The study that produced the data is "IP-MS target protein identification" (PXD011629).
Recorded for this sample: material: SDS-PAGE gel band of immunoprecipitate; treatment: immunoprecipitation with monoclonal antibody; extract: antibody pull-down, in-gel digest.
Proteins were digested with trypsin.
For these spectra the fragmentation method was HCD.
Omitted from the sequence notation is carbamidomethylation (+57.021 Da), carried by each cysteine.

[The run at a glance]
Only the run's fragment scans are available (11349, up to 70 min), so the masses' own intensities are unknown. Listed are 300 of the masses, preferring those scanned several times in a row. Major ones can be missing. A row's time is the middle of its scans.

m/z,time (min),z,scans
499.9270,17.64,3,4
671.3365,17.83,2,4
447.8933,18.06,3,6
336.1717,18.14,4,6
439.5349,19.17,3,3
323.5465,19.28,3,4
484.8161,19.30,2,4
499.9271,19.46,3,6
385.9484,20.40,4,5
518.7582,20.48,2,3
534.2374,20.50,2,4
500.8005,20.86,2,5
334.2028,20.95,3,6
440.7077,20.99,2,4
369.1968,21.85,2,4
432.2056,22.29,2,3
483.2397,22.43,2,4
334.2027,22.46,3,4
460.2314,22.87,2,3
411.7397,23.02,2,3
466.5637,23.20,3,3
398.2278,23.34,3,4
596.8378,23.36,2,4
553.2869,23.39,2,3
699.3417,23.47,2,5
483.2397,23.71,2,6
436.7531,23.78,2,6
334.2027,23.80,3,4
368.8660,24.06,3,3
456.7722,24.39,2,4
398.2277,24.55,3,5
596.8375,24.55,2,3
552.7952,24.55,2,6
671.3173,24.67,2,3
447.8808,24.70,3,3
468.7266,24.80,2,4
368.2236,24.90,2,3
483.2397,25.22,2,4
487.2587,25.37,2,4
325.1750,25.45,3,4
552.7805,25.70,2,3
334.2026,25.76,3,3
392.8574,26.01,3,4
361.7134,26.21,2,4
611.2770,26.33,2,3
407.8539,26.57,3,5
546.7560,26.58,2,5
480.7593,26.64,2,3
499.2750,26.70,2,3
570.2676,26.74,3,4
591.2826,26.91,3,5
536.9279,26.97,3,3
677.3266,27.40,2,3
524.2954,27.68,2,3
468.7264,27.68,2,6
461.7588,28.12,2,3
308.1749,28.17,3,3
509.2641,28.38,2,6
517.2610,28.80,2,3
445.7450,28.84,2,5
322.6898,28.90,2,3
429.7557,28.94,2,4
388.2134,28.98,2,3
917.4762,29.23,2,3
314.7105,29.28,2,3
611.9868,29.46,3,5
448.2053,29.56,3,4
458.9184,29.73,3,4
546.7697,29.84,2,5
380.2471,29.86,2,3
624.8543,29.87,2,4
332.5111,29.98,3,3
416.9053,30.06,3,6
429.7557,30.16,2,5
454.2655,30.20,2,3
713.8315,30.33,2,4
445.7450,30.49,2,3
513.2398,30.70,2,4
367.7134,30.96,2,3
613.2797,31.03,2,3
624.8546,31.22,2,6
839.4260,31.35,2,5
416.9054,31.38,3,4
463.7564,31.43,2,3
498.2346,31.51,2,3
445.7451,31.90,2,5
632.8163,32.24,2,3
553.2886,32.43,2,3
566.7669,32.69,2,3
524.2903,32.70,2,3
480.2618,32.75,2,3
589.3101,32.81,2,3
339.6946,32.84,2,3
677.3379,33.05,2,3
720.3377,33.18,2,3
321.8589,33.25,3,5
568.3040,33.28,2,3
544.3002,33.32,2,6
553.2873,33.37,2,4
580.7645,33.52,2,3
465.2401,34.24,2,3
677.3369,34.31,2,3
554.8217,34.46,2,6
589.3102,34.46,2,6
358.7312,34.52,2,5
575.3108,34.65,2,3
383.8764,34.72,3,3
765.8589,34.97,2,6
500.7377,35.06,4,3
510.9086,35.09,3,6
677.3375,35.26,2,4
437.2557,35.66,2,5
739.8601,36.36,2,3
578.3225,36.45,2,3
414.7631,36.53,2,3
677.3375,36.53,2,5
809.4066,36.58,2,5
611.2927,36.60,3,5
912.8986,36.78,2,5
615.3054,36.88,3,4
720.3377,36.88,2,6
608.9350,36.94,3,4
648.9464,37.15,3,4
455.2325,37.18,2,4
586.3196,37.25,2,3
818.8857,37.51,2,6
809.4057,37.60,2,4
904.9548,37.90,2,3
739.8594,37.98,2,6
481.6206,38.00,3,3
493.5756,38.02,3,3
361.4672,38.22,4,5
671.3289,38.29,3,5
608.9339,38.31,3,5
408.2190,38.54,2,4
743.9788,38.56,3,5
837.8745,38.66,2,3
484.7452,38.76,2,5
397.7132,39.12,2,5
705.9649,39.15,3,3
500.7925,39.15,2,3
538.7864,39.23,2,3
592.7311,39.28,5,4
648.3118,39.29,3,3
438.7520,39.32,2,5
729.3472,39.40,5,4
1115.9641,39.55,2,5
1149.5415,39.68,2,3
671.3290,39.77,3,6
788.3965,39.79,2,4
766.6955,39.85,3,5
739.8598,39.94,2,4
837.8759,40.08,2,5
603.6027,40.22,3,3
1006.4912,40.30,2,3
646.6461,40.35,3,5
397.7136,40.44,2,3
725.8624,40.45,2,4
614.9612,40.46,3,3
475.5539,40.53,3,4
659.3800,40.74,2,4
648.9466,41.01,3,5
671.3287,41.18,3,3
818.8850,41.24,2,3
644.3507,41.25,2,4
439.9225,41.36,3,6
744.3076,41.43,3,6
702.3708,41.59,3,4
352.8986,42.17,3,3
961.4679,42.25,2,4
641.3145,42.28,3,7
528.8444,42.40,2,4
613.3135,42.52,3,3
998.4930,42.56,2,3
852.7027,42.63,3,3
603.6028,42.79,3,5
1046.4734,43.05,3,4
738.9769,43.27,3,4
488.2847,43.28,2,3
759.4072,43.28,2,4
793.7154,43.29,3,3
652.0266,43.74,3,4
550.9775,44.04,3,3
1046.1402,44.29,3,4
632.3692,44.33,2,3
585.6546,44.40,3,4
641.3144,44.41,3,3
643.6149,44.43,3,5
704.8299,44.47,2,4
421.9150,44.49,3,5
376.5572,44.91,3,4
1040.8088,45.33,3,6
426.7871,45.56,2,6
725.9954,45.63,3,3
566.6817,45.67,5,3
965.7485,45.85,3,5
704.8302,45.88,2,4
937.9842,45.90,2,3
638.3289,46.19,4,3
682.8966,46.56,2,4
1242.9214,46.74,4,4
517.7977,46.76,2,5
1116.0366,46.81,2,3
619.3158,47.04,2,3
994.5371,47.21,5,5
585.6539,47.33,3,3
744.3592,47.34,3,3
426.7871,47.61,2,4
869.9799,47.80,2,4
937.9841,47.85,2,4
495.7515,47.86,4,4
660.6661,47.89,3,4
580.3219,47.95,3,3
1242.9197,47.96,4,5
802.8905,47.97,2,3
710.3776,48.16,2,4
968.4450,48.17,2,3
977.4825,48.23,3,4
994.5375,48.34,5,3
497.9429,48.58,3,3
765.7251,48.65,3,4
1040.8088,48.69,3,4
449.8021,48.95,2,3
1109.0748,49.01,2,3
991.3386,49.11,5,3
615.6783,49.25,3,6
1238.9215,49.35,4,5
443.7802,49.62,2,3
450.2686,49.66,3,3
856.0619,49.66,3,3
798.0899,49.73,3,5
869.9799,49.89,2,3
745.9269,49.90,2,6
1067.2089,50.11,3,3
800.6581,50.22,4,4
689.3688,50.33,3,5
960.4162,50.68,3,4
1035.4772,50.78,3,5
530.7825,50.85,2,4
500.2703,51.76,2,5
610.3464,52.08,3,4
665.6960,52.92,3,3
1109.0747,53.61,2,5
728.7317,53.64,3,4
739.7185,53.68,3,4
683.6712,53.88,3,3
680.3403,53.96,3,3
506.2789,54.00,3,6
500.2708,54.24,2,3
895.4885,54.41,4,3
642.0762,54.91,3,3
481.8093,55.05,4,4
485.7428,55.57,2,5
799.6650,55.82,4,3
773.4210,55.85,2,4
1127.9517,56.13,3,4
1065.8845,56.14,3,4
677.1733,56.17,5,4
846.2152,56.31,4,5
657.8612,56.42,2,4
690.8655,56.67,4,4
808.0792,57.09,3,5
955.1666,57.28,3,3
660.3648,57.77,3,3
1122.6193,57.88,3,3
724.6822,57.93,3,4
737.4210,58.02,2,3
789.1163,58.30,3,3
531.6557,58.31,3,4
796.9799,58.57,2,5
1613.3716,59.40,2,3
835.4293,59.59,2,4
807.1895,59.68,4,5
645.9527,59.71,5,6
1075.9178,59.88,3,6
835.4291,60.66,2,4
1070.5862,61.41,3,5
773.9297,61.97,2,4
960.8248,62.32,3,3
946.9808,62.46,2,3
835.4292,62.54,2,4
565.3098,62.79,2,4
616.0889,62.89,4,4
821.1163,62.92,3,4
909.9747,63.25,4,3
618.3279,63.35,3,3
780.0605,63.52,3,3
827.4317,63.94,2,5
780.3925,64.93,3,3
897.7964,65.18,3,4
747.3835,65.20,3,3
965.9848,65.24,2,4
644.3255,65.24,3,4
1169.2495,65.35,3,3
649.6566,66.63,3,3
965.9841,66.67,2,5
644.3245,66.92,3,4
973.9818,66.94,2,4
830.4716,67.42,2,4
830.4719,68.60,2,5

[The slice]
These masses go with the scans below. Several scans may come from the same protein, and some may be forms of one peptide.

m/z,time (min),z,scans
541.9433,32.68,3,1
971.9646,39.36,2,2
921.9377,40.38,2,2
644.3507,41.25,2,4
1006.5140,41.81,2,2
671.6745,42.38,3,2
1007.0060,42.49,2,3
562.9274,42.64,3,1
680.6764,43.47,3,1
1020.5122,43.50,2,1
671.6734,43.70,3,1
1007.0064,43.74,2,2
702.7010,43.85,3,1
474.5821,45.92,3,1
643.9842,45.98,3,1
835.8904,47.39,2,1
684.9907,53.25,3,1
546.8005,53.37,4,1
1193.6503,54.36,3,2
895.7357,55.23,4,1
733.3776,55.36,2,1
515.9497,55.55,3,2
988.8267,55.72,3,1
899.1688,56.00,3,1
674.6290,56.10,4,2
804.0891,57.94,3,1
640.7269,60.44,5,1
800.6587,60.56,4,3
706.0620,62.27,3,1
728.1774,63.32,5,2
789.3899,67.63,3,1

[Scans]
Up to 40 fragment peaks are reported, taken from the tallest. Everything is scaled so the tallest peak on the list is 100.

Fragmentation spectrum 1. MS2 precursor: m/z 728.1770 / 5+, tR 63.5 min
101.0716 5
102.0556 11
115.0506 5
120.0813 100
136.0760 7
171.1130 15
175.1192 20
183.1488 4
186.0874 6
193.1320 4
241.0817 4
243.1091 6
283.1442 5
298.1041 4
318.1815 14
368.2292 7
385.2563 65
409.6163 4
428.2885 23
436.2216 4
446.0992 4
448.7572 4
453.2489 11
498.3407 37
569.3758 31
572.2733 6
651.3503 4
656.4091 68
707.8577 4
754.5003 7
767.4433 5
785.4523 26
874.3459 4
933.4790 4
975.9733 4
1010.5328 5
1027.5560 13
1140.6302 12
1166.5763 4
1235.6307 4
Annotation:
101.07 immonium Q
102.06 immonium E
115.05 int(GG)
120.08 immonium F
136.08 immonium Y
171.11 b2
175.12 y1
186.09 int(GQ)
193.13 y3^2
243.11 int(GGQ)
318.18 b3
368.23 y3-17
385.26 y3
498.34 y4
569.38 y5
651.35 b6
656.41 y6
767.44 y7-18
785.45 y7
1010.53 y10-17
1027.56 y10
1140.63 y11
1166.58 b21-18^2
Suggested sequence: LGFYGLDESDLDKVFHLPTTTFIGGQESALPLR
Match confidence: highly likely

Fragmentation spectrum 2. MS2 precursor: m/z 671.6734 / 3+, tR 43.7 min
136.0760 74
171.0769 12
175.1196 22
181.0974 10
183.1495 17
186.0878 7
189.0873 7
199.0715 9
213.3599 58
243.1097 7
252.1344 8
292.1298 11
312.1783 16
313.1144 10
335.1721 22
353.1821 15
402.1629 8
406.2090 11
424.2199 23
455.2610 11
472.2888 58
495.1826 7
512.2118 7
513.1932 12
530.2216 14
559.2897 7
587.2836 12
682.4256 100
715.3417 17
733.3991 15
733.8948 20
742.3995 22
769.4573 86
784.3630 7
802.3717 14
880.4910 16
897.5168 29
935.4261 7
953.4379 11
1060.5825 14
Annotation:
136.08 immonium Y
175.12 y1
186.09 int(NA)
189.09 a2
199.07 b2-18
243.11 int(NAG)
252.13 int(PPG)
292.13 int(YQ)
313.11 b3-18
353.18 int(PPGT)
402.16 b4
424.22 int(PPGTA)
455.26 y4-17
472.29 y4
512.21 b6-18
513.19 b6-17
530.22 b6
587.28 int(PPGTAY)
682.43 y6
733.40 y14-18^2
733.89 y14-18^2 isotope
742.40 y14^2
769.46 y7
880.49 y8-17
897.52 y8
935.43 b11-18
953.44 b11
1060.58 y9
Suggested sequence: N(+0.98)TNAGAPPGTAYQSPLPLSR
Match confidence: more likely than not
Also possible: NTN(+0.98)AGAPPGTAYQSPLPLSR (less likely)
The peaks do not settle the modification site.

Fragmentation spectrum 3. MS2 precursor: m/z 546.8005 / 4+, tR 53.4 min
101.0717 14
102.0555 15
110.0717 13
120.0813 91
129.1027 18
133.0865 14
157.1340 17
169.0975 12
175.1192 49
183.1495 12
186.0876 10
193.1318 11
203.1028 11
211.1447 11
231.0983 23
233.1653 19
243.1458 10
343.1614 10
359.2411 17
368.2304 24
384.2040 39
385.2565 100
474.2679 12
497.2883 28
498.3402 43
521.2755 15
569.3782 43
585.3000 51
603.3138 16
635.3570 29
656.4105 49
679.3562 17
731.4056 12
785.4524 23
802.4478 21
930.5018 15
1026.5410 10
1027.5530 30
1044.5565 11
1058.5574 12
Compared with scan 1, this peptide measures about 1452.68 Da lighter. Recurring here: scan 1's y1, y3, y3^2, y4, y5, y6, y7 and y10.
Annotation:
101.07 immonium Q
102.06 immonium E
110.07 immonium H
120.08 immonium F
175.12 y1
183.15 int(LP-28)
186.09 int(GQ)
193.13 y3^2
203.10 int(TT)
211.14 int(LP)
368.23 y3-17
384.20 b3
385.26 y3
497.29 b4
498.34 y4
569.38 y5
635.36 y12-18^2
656.41 y6
785.45 y7
1026.54 b9-18
1027.55 y10
1044.56 b9
Suggested sequence: VFHLPTTTFIGGQESALPLR
Match confidence: almost certain

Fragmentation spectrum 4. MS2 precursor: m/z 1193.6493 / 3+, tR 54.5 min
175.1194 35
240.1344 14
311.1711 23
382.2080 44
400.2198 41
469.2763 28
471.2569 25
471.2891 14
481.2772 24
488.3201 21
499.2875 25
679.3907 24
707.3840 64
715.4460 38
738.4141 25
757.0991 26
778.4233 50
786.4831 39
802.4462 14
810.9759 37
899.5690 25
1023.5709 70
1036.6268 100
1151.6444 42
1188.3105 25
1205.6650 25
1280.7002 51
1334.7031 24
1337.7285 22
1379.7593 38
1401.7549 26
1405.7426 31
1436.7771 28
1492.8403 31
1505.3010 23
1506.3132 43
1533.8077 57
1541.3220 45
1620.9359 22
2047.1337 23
Annotation:
175.12 y1
240.13 b3-18
311.17 b4-18
382.21 b5-18
400.22 b5
471.29 y4-17
481.28 b6-18
488.32 y4
499.29 b6
679.39 a8
707.38 b8
715.45 y6
738.41 y13-17^2
778.42 b9
786.48 y7
810.98 y14^2
899.57 y8
1023.57 y18^2
1036.63 y9
1151.64 y10
1205.67 b13
1280.70 y11
1334.70 b14
1379.76 y12
1405.74 b15
1436.78 y26^2
1492.84 y13
1505.30 y27^2
1533.81 b16
1620.94 y14
Suggested sequence: GSLAAVAHAQSLVEAQPNVDKLVEDHLAVQSLIR
Match confidence: almost certain

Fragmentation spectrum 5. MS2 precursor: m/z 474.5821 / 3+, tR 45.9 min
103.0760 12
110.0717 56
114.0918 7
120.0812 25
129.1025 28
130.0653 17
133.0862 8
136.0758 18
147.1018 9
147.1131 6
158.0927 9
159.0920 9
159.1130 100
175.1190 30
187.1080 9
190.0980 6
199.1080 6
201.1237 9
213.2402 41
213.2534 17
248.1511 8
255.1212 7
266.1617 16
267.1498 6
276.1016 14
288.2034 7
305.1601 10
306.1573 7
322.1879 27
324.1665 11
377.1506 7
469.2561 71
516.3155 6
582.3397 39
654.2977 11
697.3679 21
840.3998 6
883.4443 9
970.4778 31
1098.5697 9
Annotation:
110.07 immonium H
120.08 immonium F
158.09 y1-17
159.09 immonium W
159.11 a2
175.12 y1
187.11 b2
266.16 int(HK)
305.16 y2-17
306.16 b3-18
322.19 y2
324.17 b3
469.26 y3
582.34 y4
697.37 y5
840.40 b7
883.44 y6
970.48 y7
1098.57 y8
Suggested sequence: SVHKSWDIFFR
Match confidence: almost certain

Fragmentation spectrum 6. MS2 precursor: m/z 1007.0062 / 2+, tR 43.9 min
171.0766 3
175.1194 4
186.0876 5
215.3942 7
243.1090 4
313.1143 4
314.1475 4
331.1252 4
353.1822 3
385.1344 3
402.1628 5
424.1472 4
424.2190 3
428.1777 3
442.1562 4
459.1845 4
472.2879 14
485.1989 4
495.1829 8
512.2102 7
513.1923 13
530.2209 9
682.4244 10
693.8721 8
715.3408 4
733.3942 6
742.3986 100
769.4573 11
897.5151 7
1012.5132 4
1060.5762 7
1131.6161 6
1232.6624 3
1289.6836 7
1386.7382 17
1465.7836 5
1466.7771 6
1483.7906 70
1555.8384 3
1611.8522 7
Annotation:
175.12 y1
313.11 b3-18
331.13 b3
353.18 int(PPGT)
385.13 b4-17
402.16 b4
424.22 int(PPGTA)
442.16 b5-17
459.18 b5
472.29 y4
512.21 b6-18
513.19 b6-17
530.22 b6
682.42 y6
693.87 y13^2
733.39 y14-18^2
742.40 y14^2
769.46 y7
897.52 y8
1060.58 y9
1131.62 y10
1232.66 y11
1289.68 y12
1386.74 y13
1465.78 y14-18
1466.78 y14-17
1483.79 y14
1611.85 y16
Suggested sequence: NTN(+0.98)AGAPPGTAYQSPLPLSR
Match confidence: highly likely
Also possible: N(+0.98)TNAGAPPGTAYQSPLPLSR (less likely)
The peaks do not settle the modification site.

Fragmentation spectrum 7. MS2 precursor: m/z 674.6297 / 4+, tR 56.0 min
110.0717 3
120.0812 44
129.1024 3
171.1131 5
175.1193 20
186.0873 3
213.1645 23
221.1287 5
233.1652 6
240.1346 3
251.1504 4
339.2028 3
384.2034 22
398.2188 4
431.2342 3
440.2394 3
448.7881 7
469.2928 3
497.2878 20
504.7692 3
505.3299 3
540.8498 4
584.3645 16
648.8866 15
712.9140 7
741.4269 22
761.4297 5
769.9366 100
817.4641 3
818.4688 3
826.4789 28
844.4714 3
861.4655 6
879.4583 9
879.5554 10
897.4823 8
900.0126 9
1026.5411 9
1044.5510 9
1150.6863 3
Compared with scan 3, the neutral mass is about 511.32 Da heavier. Shared peaks include scan 3's b3, b4, b9 and y1. Moved by the same mass, divided by the ion's charge: scan 3's y3^2 to 448.79 (y7^2 here).
Annotation:
110.07 immonium H
120.08 immonium F
171.11 int(IG)
175.12 y1
186.09 int(GQ)
251.15 int(HL)
384.20 b3
398.22 int(FHL)
440.24 b8-18^2
448.79 y7^2
469.29 a4
497.29 b4
505.33 y8^2
540.85 y9^2
584.36 y10^2
648.89 y11^2
712.91 y12^2
741.43 y13^2
761.43 y14-17^2
769.94 y14^2
826.48 y15^2
897.48 b8
900.01 y16^2
1026.54 b9-18
1044.55 b9
1150.69 y10-17
Suggested sequence: VFHLPTTTFIGGQESALPLREIIR
Match confidence: almost certain

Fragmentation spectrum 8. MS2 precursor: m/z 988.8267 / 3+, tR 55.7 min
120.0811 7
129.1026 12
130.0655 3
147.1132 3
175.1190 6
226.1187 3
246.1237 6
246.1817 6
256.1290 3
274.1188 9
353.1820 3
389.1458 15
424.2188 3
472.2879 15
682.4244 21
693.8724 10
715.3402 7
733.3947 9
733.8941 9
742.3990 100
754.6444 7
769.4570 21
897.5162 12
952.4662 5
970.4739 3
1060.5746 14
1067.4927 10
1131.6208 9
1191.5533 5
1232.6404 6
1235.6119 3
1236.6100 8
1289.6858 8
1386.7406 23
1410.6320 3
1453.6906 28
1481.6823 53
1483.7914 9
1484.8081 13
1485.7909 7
Against scan 6, the neutral mass is about 951.46 Da heavier. Shared peaks include that scan's y8, y9, y10, y12, y13, y13^2, y14 and y14^2. Shifted by that mass: scan 6's b5 to 1410.63 (b12 here), b6 to 1481.68 (b13 here).
Annotation:
120.08 immonium F
175.12 y1
226.12 int(GAP)
246.12 a2
256.13 int(PGT)
274.12 b2
353.18 int(PPGT)
389.15 b3
424.22 int(PPGTA)
472.29 y4
682.42 y6
693.87 y13^2
733.39 y14-18^2
733.89 y14-18^2 isotope
742.40 y14^2
769.46 y7
897.52 y8
952.47 b7
1060.57 y9
1067.49 b8
1131.62 y10
1289.69 y12
1386.74 y13
1410.63 b12
1453.69 a13
1481.68 b13
1483.79 y14
Suggested sequence: SWDIFFRN(+0.98)TNAGAPPGTAYQSPLPLSR
Match confidence: highly likely
Also possible: SWDIFFRNTN(+0.98)AGAPPGTAYQSPLPLSR (less likely)
The peaks do not settle the modification site.

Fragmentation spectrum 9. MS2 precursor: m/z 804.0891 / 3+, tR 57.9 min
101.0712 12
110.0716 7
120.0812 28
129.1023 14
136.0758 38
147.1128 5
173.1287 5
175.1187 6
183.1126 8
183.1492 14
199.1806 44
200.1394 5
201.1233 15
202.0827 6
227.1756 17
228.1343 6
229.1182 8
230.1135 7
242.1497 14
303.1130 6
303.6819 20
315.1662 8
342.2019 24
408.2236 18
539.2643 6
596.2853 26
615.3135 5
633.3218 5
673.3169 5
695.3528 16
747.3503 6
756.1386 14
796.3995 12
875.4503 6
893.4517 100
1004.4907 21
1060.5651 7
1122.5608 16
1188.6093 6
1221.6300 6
Annotation: nothing assigned
Suggested sequence: unassigned

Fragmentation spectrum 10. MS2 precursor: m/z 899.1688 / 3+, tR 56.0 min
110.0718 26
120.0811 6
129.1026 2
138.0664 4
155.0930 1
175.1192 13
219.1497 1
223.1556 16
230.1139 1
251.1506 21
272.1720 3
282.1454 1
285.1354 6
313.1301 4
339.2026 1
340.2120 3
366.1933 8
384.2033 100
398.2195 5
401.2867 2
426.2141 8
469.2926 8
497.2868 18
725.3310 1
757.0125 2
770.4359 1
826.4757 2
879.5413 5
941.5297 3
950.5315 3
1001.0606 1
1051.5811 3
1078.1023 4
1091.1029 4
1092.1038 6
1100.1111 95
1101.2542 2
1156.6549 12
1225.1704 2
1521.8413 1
Same neutral mass as scan 7, at another charge and at about the same time. The peaks in common include scan 7's b3, b4, y1 and y15^2.
Annotation:
110.07 immonium H
120.08 immonium F
175.12 y1
219.15 a2
223.16 int(HL-28)
251.15 int(HL)
285.14 int(FH)
366.19 b3-18
384.20 b3
398.22 int(FHL)
401.29 y3
469.29 a4
497.29 b4
826.48 y15^2
879.54 y7-17
941.53 y17-18^2
950.53 y17^2
1001.06 y18^2
1051.58 y19^2
1091.10 y20-18^2
1100.11 y20^2
1156.65 y21^2
1225.17 y22^2
1521.84 y14-17
Suggested sequence: VFHLPTTTFIGGQESALPLREIIR
Match confidence: highly likely

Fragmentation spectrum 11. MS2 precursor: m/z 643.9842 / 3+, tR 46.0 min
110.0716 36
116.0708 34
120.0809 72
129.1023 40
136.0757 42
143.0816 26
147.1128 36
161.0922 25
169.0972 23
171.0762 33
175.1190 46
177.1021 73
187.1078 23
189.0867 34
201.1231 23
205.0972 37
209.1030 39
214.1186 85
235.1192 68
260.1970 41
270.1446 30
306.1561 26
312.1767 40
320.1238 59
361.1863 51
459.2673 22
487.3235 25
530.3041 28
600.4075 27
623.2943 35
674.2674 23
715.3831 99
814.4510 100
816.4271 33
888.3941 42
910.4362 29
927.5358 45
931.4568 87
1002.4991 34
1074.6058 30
Annotation: nothing assigned
Suggested sequence: unknown

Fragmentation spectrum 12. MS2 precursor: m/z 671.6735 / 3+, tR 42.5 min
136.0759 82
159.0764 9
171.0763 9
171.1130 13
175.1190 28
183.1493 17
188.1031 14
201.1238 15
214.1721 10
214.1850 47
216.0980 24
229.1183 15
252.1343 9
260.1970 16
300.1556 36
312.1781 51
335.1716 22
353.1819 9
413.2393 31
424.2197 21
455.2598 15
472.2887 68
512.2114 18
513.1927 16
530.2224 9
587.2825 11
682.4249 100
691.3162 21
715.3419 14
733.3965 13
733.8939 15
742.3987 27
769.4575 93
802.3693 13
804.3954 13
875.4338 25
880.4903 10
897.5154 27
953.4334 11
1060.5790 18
The same neutral mass as scan 6, in a different charge state. Shared peaks include that scan's b6, y1, y4, y6, y7, y8, y9 and y14^2.
Annotation:
136.08 immonium Y
159.08 int(GT)
175.12 y1
188.10 a2
201.12 int(LS)
216.10 b2
252.13 int(PPG)
353.18 int(PPGT)
424.22 int(PPGTA)
455.26 y4-17
472.29 y4
512.21 b6-18
513.19 b6-17
530.22 b6
587.28 int(PPGTAY)
682.42 y6
733.40 y14-18^2
733.89 y14-18^2 isotope
742.40 y14^2
769.46 y7
880.49 y8-17
897.52 y8
953.43 b11
1060.58 y9
Suggested sequence: NTN(+0.98)AGAPPGTAYQSPLPLSR
Match confidence: more likely than not
Also possible: N(+0.98)TNAGAPPGTAYQSPLPLSR (less likely)
The peaks do not settle the modification site.

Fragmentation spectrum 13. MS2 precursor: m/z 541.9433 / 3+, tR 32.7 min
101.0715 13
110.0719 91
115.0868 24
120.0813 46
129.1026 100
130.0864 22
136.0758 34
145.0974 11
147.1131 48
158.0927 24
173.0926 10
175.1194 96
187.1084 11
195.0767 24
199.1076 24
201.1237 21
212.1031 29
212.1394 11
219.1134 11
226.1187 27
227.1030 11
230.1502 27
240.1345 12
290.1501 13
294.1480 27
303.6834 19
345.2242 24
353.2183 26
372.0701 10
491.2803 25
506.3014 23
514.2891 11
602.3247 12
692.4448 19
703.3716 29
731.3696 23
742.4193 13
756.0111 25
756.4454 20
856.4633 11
Annotation:
101.07 immonium Q
110.07 immonium H
129.10 y1-18
130.09 y1-17
147.11 y1
195.08 b2-17
212.10 b2
230.15 y2-64
294.15 y2
491.28 y8^2
506.30 y4
692.44 y6-64
756.45 y6
Suggested sequence: NPNTSEPQHLLVM(+15.99)K
Match confidence: highly likely

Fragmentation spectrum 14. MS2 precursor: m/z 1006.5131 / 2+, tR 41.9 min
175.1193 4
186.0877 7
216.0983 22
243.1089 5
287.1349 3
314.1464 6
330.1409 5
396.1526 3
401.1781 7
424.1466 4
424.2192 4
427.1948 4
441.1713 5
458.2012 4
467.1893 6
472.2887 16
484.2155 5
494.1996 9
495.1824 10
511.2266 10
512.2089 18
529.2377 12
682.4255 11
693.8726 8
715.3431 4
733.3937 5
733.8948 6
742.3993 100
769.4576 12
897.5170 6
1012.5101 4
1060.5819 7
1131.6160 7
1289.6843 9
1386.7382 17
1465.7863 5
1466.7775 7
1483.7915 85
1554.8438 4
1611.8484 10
Compared with scan 6, the neutral mass is about 0.99 Da lighter. Shared peaks include that scan's y9, y10, y12, y13, y13^2, y14, y14^2 and y16. Moved by the same mass: that scan's b3 to 330.14, b4 to 401.18, b5 to 458.20, b6 to 529.24.
Annotation:
175.12 y1
186.09 int(NA)
216.10 b2
243.11 int(NAG)
287.13 int(TNA)
314.15 int(NAGA)
330.14 b3
401.18 b4
424.22 int(PPGTA)
441.17 b5-17
458.20 b5
472.29 y4
511.23 b6-18
512.21 b6-17
529.24 b6
682.43 y6
693.87 y13^2
733.39 y14-18^2
733.89 y14-18^2 isotope
742.40 y14^2
769.46 y7
897.52 y8
1060.58 y9
1131.62 y10
1289.68 y12
1386.74 y13
1465.79 y14-18
1466.78 y14-17
1483.79 y14
1611.85 y16
Suggested sequence: NTNAGAPPGTAYQSPLPLSR
Match confidence: almost certain

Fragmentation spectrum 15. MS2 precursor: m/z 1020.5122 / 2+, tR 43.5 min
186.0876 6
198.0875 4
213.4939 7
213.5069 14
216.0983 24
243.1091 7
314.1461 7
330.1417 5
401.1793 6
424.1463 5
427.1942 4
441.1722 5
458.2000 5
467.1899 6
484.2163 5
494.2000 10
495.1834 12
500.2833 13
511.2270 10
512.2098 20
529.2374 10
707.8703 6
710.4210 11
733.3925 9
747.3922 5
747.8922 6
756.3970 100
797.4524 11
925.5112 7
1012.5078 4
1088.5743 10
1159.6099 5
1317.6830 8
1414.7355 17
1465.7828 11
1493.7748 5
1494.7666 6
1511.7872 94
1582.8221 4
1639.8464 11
Compared with scan 14, this peptide measures about 28.00 Da heavier. Recurring here: scan 14's b2, b3, b4, b5 and b6. Shifted by that mass: that scan's y4 to 500.28, y6 to 710.42, y7 to 797.45, y8 to 925.51, y9 to 1088.57.
Annotation:
186.09 int(NA)
198.09 b2-18
216.10 b2
243.11 int(NAG)
314.15 int(NAGA)
330.14 b3
401.18 b4
441.17 b5-17
458.20 b5
500.28 y4
511.23 b6-18
512.21 b6-17
529.24 b6
707.87 y13^2
710.42 y6
747.39 y14-18^2
747.89 y14-18^2 isotope
756.40 y14^2
797.45 y7
925.51 y8
1088.57 y9
1159.61 y10
1317.68 y12
1414.74 y13
1493.77 y14-18
1494.77 y14-17
1511.79 y14
1582.82 y15
1639.85 y16
Suggested sequence: NTNAGAPPGTAYQSPLPLS(+27.99)R
Match confidence: highly likely

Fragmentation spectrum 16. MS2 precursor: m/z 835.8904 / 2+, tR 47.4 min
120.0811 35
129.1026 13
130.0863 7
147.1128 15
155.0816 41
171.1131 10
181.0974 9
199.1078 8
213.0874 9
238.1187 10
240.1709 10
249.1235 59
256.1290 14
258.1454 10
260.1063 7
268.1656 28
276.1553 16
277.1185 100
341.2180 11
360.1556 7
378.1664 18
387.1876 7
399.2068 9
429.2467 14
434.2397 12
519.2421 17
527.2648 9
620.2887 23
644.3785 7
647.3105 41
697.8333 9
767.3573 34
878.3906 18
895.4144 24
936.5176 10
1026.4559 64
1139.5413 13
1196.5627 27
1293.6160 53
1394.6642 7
Annotation:
120.08 immonium F
129.10 y1-18
130.09 y1-17
147.11 y1
155.08 int(PG)
171.11 int(GI)
181.10 int(TP-18)
199.11 int(TP)
238.12 int(TPG-18)
249.12 a2
256.13 int(TPG)
258.15 y2-18
260.11 int(MQ)
268.17 int(PGI)
276.16 y2
277.12 b2
360.16 b3-18
378.17 b3
387.19 y3-18
399.21 int(PGIM)
519.24 y4
527.26 int(PGIMQ)
620.29 y5
647.31 y11^2
697.83 y12^2
767.36 y6
878.39 y7-17
895.41 y7
1026.46 y8
1139.54 y9
1196.56 y10
1293.62 y11
1394.66 y12
Suggested sequence: FETPGIMQFTNEEK
Match confidence: almost certain

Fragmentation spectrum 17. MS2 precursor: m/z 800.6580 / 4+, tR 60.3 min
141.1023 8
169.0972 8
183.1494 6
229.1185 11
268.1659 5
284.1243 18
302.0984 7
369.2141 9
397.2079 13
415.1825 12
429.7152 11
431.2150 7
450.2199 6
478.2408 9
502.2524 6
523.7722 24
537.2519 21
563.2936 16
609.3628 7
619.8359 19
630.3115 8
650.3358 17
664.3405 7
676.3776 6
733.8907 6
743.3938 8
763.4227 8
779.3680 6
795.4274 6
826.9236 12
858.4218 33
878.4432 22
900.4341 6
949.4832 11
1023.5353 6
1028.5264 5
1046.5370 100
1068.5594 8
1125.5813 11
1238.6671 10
Annotation:
141.10 int(PA-28)
169.10 int(PA)
229.12 int(LD)
268.17 int(PLG)
284.12 int(PAD)
302.10 int(DAD)
397.21 int(PADI)
415.18 int(LDAD)
429.72 b8^2
431.22 b4
450.22 y4
478.24 b9^2
502.25 b5
523.77 y10^2
537.25 y5
563.29 b11^2
609.36 int(PLGILD)
619.84 b12^2
630.31 b6
650.34 y6
676.38 b13^2
733.89 b14^2
743.39 b7
763.42 y7
826.92 b16^2
858.42 b8
878.44 y8
949.48 y9
1028.53 y10-18
1046.54 y10
1068.56 b10
1125.58 b11
1238.67 b12
Suggested sequence: GHHVAQLDPLGILDADLDSSVPADIISSTDK
Match confidence: almost certain

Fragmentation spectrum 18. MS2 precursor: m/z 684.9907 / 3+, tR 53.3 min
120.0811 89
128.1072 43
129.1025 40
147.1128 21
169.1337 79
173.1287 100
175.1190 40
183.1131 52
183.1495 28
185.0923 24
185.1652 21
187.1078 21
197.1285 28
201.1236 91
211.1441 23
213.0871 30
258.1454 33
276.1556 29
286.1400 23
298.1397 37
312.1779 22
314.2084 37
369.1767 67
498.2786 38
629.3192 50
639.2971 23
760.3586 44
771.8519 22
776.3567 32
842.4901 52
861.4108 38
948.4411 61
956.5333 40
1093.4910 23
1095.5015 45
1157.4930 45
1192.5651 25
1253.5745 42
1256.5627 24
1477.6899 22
Annotation:
120.08 immonium F
129.10 y1-18
147.11 y1
173.13 a2
183.11 b2-18
201.12 b2
258.15 y2-18
276.16 y2
286.14 int(GDI)
298.14 b3-18
369.18 int(DPVG)
639.30 y5
776.36 y6
1093.49 y9-64
1157.49 y9
1192.57 y10-64
1256.56 y10
1477.69 y13-64
Suggested sequence: VTDPVGDIVSFM(+15.99)HSFEEK
Match confidence: highly likely
Probably mixed in: LSNTQGVVSAFSTMMSVHR (3+, m/z 684.67): y1 175.12, y2 312.18, y4 498.28, y5 629.32, y6 760.36, y7 861.41, y8 948.44, y9 1095.50, y11 1253.57

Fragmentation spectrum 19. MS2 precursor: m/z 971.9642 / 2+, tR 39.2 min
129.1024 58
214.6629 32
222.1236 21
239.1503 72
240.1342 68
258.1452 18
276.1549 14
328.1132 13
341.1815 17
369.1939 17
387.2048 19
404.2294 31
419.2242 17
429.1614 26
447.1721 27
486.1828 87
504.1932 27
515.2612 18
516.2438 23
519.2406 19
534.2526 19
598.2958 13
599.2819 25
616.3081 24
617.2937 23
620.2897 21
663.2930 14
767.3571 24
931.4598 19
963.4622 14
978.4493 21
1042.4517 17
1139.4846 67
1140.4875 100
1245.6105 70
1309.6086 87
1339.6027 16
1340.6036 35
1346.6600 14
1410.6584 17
Against scan 16, the neutral mass is about 272.15 Da heavier. Shared peaks include that scan's y2, y4, y5 and y6.
Annotation:
129.10 y1-18
239.15 b2-18
240.13 b2-17
258.15 y2-18
276.15 y2
387.20 b3-17
404.23 b3
515.26 b4-18
516.24 b4-17
519.24 y4
616.31 b5-18
617.29 b5-17
620.29 y5
767.36 y6
978.45 y8-64
1042.45 y8
1245.61 y11-64
1309.61 y11
1346.66 y12-64
1410.66 y12
Suggested sequence: QKFETPGIM(+15.99)QFTNEEK
Match confidence: almost certain

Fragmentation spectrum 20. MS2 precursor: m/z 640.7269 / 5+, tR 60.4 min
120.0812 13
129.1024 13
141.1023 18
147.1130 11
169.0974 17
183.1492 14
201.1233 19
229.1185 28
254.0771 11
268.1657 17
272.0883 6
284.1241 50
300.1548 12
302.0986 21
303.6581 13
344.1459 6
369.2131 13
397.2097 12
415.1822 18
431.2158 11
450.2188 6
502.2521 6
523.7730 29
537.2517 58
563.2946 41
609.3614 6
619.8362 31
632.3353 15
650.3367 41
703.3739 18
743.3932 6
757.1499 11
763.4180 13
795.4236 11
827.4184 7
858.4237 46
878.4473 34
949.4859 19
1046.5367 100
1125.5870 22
The same neutral mass as scan 17, at another charge and at about the same time. The peaks in common include that scan's y4, y5, y6, y7, y8, y9, y10 and y10^2.
Annotation:
129.10 y1-18
141.10 int(PA-28)
147.11 y1
169.10 int(PA)
201.12 int(IS)
229.12 int(LD)
268.17 int(PLG)
284.12 int(PAD)
300.15 int(LDA)
302.10 int(DAD)
344.15 int(DLD)
397.21 int(PADI)
415.18 int(LDAD)
431.22 b4
450.22 y4
502.25 b5
523.77 y10^2
537.25 y5
563.29 b11^2
609.36 int(PLGILD)
619.84 b12^2
650.34 y6
743.39 b7
763.42 y7
858.42 b8
878.45 y8
949.49 y9
1046.54 y10
1125.59 b11
Suggested sequence: GHHVAQLDPLGILDADLDSSVPADIISSTDK
Match confidence: highly likely

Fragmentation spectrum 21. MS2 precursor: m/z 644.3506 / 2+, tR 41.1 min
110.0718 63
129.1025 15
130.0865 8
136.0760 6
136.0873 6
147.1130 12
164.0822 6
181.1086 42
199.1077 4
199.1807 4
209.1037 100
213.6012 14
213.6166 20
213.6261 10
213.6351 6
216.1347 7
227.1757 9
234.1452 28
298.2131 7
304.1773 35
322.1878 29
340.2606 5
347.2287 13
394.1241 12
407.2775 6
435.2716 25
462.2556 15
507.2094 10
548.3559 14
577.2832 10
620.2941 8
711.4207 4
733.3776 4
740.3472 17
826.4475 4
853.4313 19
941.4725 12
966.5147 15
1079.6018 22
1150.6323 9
Annotation:
110.07 immonium H
129.10 y1-18
130.09 y1-17
136.08 immonium Y
147.11 y1
181.11 a2
199.18 int(LI-28)
209.10 b2
216.13 y2-18
227.18 int(LI)
234.15 y2
298.21 int(ALI)
304.18 b3-18
322.19 b3
340.26 int(LII)
347.23 y3
394.12 int(YDD)
407.28 a4
435.27 b4
462.26 y4
507.21 int(IYDD)
548.36 b5
577.28 y5
711.42 b6
740.35 y6
826.45 b7
853.43 y7
941.47 b8
966.51 y8
1079.60 y9
1150.63 y10
Suggested sequence: HALIIYDDLSK
Match confidence: almost certain

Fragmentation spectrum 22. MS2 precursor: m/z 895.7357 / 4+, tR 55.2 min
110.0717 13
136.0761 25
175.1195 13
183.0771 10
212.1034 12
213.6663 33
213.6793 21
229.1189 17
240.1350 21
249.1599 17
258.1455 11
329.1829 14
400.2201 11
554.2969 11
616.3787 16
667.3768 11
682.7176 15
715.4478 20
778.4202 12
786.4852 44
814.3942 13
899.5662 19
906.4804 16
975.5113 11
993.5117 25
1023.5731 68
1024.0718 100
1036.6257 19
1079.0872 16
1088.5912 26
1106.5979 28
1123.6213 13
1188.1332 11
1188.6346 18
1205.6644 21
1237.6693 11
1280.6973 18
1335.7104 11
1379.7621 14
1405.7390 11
Against scan 4, the neutral mass is about 0.99 Da heavier. Shared peaks include scan 4's b15, y1, y6, y7, y8, y9, y11 and y12. Moved by the same mass, divided by the ion's charge: that scan's y18^2 to 1024.07.
Annotation:
110.07 immonium H
175.12 y1
229.12 int(VE)
240.14 b3-18
258.15 b3
329.18 b4
400.22 b5
616.38 y5
715.45 y6
778.42 b9
786.49 y7
899.57 y8
906.48 b10
975.51 b11-18
993.51 b11
1024.07 y18^2
1036.63 y9
1079.09 y19-18^2
1088.59 b12-18
1106.60 b12
1123.62 y20^2
1188.13 y21^2
1188.63 b13-17
1205.66 b13
1237.67 y22^2
1280.70 y11
1379.76 y12
1405.74 b15
Suggested sequence: GSLAAVAHAQSLVEAQPN(+0.98)VDKLVEDHLAVQSLIR
Match confidence: about even
Also possible: GSLAAVAHAQSLVEAQ(+0.98)PNVDKLVEDHLAVQSLIR (less likely)
The peaks do not settle the modification site.

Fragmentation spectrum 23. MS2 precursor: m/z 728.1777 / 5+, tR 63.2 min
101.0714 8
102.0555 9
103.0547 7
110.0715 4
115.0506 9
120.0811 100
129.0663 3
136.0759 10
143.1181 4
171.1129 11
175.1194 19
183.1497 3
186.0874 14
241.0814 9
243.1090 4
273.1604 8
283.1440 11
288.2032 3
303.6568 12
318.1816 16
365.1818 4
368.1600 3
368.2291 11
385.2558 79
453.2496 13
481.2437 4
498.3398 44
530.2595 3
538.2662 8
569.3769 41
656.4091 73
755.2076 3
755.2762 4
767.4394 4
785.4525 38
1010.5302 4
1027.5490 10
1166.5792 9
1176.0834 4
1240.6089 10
The same precursor as scan 1 and at about the same time. Recurring here: scan 1's b3, y1, y3, y4, y5, y6, y7 and y10.
Annotation:
101.07 immonium Q
102.06 immonium E
110.07 immonium H
115.05 int(GG)
120.08 immonium F
136.08 immonium Y
143.12 a2
171.11 b2
175.12 y1
186.09 int(GQ)
243.11 int(GGQ)
288.20 y2
318.18 b3
368.16 int(GFY)
368.23 y3-17
385.26 y3
453.25 a4
481.24 b4
498.34 y4
538.27 b5
569.38 y5
656.41 y6
767.44 y7-18
785.45 y7
1010.53 y10-17
1027.55 y10
1166.58 b21-18^2
1240.61 b22-17^2
Suggested sequence: LGFYGLDESDLDKVFHLPTTTFIGGQESALPLR
Match confidence: highly likely

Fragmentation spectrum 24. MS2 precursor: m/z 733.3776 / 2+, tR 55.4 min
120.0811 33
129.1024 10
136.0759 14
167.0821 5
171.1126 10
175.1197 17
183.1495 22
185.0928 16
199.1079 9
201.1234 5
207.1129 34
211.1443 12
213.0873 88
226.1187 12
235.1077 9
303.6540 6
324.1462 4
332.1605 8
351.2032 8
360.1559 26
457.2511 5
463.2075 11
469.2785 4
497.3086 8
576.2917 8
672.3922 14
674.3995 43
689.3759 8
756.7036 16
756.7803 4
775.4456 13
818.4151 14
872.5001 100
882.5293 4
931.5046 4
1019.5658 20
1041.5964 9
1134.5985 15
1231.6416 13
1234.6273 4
Annotation:
120.08 immonium F
171.11 int(PT-28)
175.12 y1
185.09 int(PD-28)
199.11 int(PT)
207.11 a2
213.09 int(PD)
235.11 b2
332.16 b3
360.16 int(FPD)
674.40 y6
775.45 y7
872.50 y8
1019.57 y9
1134.60 y10
1231.64 y11
Suggested sequence: SFPDFPTPGVVFR
Match confidence: almost certain

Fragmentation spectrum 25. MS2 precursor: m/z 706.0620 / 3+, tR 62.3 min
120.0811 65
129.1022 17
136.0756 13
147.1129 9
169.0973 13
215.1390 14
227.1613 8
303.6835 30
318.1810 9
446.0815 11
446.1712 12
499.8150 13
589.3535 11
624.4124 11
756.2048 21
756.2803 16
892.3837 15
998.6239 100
Annotation:
120.08 immonium F
129.10 y1-18
147.11 y1
169.10 int(PA)
215.14 int(TI)
318.18 b3
446.17 int(GCEV)
499.82 y9^2
589.35 y5
892.38 b8
998.62 y9
Suggested sequence: FGLEGCEVLIPALKTIIDK
Match confidence: highly likely

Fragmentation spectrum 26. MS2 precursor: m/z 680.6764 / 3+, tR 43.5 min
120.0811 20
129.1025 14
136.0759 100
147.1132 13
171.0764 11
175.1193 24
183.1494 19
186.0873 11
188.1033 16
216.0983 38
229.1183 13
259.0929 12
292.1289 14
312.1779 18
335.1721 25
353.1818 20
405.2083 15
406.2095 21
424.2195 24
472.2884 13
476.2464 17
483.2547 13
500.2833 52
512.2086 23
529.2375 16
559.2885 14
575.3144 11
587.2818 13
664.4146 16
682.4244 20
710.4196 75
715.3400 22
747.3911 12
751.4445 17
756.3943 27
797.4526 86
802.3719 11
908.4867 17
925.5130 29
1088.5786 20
Annotation:
136.08 immonium Y
175.12 y1
186.09 int(NA)
188.10 a2
216.10 b2
229.12 int(LS(+27.99))
292.13 int(YQ)
353.18 int(PPGT)
424.22 int(PPGTA)
483.25 y4-17
500.28 y4
512.21 b6-17
529.24 b6
587.28 int(PPGTAY)
710.42 y6
747.39 y14-18^2
756.39 y14^2
797.45 y7
908.49 y8-17
925.51 y8
1088.58 y9
Suggested sequence: NTNAGAPPGTAYQSPLPLS(+27.99)R
Match confidence: less likely

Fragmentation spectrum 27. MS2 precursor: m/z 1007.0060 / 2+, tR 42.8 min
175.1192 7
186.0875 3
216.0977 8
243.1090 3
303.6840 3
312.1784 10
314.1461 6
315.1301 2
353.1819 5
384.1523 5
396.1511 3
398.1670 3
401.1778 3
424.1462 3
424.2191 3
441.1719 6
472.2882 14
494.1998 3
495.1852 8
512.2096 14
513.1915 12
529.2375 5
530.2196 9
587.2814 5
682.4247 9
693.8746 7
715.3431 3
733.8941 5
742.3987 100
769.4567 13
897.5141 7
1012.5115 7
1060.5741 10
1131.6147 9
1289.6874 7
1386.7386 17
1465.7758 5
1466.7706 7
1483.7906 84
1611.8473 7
The same precursor as scan 6. Recurring here: scan 6's y9, y10, y12, y13, y13^2, y14, y14^2 and y16.
Annotation:
175.12 y1
216.10 b2
315.13 int(N(+0.98)AGA)
353.18 int(PPGT)
384.15 b4-18
424.22 int(PPGTA)
441.17 b5-18
472.29 y4
512.21 b6-18
513.19 b6-17
530.22 b6
587.28 int(PPGTAY)
682.42 y6
693.87 y13^2
742.40 y14^2
769.46 y7
897.51 y8
1060.57 y9
1131.61 y10
1289.69 y12
1386.74 y13
1465.78 y14-18
1466.77 y14-17
1483.79 y14
1611.85 y16
Suggested sequence: NTN(+0.98)AGAPPGTAYQSPLPLSR
Match confidence: more likely than not
Also possible: NTNAGAPPGTAYQSPLPLSR selected as M+1 (less likely)
The 1 Da shift has two readings: isotope or deamidation.

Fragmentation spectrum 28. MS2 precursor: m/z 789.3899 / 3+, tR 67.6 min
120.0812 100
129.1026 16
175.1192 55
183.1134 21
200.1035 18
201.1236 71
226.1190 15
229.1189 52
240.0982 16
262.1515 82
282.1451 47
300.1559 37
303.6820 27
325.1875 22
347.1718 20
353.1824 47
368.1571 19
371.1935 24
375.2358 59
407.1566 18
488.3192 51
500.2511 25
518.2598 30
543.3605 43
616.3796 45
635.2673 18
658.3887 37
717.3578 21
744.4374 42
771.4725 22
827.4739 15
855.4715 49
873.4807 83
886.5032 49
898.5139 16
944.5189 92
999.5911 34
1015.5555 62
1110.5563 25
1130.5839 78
Annotation:
120.08 immonium F
175.12 y1
200.10 int(AQ)
201.12 a2
229.12 b2
262.15 y2
282.15 b3-18
300.16 b3
347.17 int(FAQ)
353.18 b4-18
371.19 b4
375.24 y3
407.16 int(FGSD)
488.32 y4
500.25 b5-18
518.26 b5
616.38 y5
717.36 b7
744.44 y6
855.47 y7-18
873.48 y7
944.52 y8
1015.56 y9
1110.56 y21-17^2
1130.58 y10
Suggested sequence: EVAAFAQFGSDLDAAT(+27.99)QQLLSR
Match confidence: highly likely

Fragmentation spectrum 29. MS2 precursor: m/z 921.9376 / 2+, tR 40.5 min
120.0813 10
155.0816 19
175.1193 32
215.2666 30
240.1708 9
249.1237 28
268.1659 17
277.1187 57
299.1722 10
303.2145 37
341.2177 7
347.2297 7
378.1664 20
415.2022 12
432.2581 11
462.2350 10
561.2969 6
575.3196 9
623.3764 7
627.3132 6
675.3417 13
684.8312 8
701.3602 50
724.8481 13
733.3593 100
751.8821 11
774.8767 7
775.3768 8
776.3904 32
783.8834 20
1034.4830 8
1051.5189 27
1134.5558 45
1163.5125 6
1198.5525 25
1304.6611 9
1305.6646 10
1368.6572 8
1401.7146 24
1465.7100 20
Against scan 16, this peptide measures about 172.09 Da heavier. The peaks in common include scan 16's b2 and b3. Moved by the same mass, divided by the ion's charge: scan 16's y8 to 1198.55 (y9 here), y10 to 1368.66 (y11 here), y11 to 1465.71 (y12 here), y11^2 to 733.36 (y12^2 here), y12^2 to 783.88 (y13^2 here).
Annotation:
120.08 immonium F
155.08 int(PG)
175.12 y1
249.12 a2
268.17 int(PGI)
277.12 b2
303.21 y2
378.17 b3
415.20 int(PGIM(+15.99))
432.26 y3
462.24 y7^2
561.30 y4
627.31 b6-18
675.34 y5
684.83 y11^2
701.36 y12-64^2
724.85 y12-17^2
733.36 y12^2
751.88 y13-64^2
774.88 y13-18^2
775.38 y13-17^2
776.39 y6
783.88 y13^2
1034.48 y8-17
1051.52 y8
1134.56 y9-64
1198.55 y9
1304.66 y11-64
1305.66 y11-64 isotope
1368.66 y11
1401.71 y12-64
1465.71 y12
Suggested sequence: FETPGIM(+15.99)QFTNEEKR
Match confidence: almost certain

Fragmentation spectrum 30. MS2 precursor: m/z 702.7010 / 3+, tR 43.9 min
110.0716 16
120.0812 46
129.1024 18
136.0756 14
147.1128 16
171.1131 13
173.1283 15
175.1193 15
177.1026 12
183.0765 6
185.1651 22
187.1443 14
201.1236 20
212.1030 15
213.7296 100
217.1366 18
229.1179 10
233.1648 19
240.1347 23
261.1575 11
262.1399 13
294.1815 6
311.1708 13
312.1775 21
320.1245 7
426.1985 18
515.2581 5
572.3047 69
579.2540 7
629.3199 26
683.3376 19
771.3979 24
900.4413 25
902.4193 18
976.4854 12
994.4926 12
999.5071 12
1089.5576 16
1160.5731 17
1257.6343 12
Annotation:
110.07 immonium H
129.10 y1-18
147.11 y1
240.13 b3-18
262.14 y2
311.17 b4-18
426.20 int(EAQP)
572.30 y5
683.34 y6-17
771.40 y7
900.44 y8
976.49 b11-18
994.49 b11
999.51 y9
1089.56 b12-18
Suggested sequence: GSLAAVAHAQ(+0.98)SLVEAQPNVDK
Match confidence: more likely than not

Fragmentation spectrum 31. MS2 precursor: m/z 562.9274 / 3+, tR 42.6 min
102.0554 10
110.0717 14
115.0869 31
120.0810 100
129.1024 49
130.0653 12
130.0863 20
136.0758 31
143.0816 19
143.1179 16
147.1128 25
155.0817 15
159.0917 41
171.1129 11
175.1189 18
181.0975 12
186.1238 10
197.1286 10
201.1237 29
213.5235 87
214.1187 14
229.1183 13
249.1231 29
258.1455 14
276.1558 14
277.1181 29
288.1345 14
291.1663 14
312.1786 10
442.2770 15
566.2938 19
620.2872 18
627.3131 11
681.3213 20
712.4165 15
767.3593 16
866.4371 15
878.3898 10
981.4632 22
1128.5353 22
Against scan 16, the neutral mass is about 15.99 Da heavier. The peaks in common include scan 16's b2, y1, y2, y5 and y6.
Annotation:
102.06 immonium E
120.08 immonium F
129.10 y1-18
130.09 y1-17
147.11 y1
249.12 a2
258.15 y2-18
276.16 y2
277.12 b2
620.29 y5
627.31 b6-18
767.36 y6
878.39 y7-17
Suggested sequence: FETPGIM(+15.99)QFTNEEK
Match confidence: highly likely

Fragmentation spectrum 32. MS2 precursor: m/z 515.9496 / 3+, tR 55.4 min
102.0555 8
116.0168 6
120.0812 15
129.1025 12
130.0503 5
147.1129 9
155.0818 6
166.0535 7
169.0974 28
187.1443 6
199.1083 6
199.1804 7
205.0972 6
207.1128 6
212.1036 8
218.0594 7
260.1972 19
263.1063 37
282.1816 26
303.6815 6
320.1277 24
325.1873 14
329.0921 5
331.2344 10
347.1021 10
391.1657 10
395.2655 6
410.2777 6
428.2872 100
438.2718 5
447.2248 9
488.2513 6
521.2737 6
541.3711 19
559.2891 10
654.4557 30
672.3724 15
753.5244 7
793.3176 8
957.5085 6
Annotation:
102.06 immonium E
120.08 immonium F
129.10 y1-18
147.11 y1
169.10 int(PA)
205.10 b2
218.06 int(GC)
260.20 y2
282.18 int(IPA)
329.09 int(EGC-18)
331.23 y3
347.10 int(EGC)
395.27 int(LIPA)
410.28 y4-18
428.29 y4
447.22 b4
541.37 y5
654.46 y6
753.52 y7
793.32 b7
Suggested sequence: FGLEGCEVLIPALK
Match confidence: almost certain

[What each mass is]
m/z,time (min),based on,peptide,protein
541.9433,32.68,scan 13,NPNTSEPQHLLVM(+15.99)K,ATP1A1
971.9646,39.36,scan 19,QKFETPGIM(+15.99)QFTNEEK,OGDH
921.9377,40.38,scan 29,FETPGIM(+15.99)QFTNEEKR,OGDH
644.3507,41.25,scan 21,HALIIYDDLSK,ATP5F1A (or a close relative)
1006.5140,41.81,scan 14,NTNAGAPPGTAYQSPLPLSR,OGDH
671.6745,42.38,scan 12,NTN(+0.98)AGAPPGTAYQSPLPLSR (site uncertain),OGDH
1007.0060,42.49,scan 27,NTN(+0.98)AGAPPGTAYQSPLPLSR (uncertain),OGDH
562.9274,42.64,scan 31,FETPGIM(+15.99)QFTNEEK,OGDH
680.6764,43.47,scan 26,NTNAGAPPGTAYQSPLPLS(+27.99)R (only a guess),"OGDH, if the peptide is right"
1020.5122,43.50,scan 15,NTNAGAPPGTAYQSPLPLS(+27.99)R,OGDH
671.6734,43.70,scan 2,N(+0.98)TNAGAPPGTAYQSPLPLSR (site uncertain),OGDH
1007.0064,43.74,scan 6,NTN(+0.98)AGAPPGTAYQSPLPLSR (site uncertain),OGDH
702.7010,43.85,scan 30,GSLAAVAHAQ(+0.98)SLVEAQPNVDK (uncertain),"OGDH, if the peptide is right"
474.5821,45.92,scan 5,SVHKSWDIFFR,OGDH
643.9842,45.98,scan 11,unlabelled,-
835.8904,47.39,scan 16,FETPGIMQFTNEEK,OGDH
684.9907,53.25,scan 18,VTDPVGDIVSFM(+15.99)HSFEEK,FAF2
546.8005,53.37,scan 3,VFHLPTTTFIGGQESALPLR,OGDH
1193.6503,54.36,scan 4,GSLAAVAHAQSLVEAQPNVDKLVEDHLAVQSLIR,OGDH
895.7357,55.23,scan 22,GSLAAVAHAQSLVEAQPN(+0.98)VDKLVEDHLAVQSLIR (site uncertain),OGDH
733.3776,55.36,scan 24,SFPDFPTPGVVFR,APRT
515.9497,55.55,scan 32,FGLEGCEVLIPALK,OGDH
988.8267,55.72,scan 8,SWDIFFRN(+0.98)TNAGAPPGTAYQSPLPLSR (site uncertain),OGDH
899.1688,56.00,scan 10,VFHLPTTTFIGGQESALPLREIIR,OGDH
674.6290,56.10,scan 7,VFHLPTTTFIGGQESALPLREIIR,OGDH
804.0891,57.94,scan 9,unlabelled,-
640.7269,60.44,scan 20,GHHVAQLDPLGILDADLDSSVPADIISSTDK,OGDH
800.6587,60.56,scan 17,GHHVAQLDPLGILDADLDSSVPADIISSTDK,OGDH
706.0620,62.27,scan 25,FGLEGCEVLIPALKTIIDK,OGDH
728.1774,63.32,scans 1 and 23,LGFYGLDESDLDKVFHLPTTTFIGGQESALPLR,OGDH
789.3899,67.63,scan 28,EVAAFAQFGSDLDAAT(+27.99)QQLLSR,ATP5F1A

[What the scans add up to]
- Scans 1, 2, 3, 4, 5, 6, 7, 8, 10, 12, 14, 15, 16, 17, 19, 20, 22, 23, 25, 27, 29, 31 and 32: 13 peptides of 2-oxoglutarate dehydrogenase complex component E1 (OGDH, Q02218, Homo sapiens). These scans cover residues 71-135, 141-208, 236-252 and 278-296 of its 1023 residues. Scans 26 and 30 may belong here too.
- Scans 21 and 28: 2 peptides of ATP synthase F(1) complex subunit alpha, mitochondrial (ATP5F1A, P25705, Homo sapiens). These scans cover residues 306-316 and 442-463 of its 553 residues. 1 of the peptides could also come from a close relative.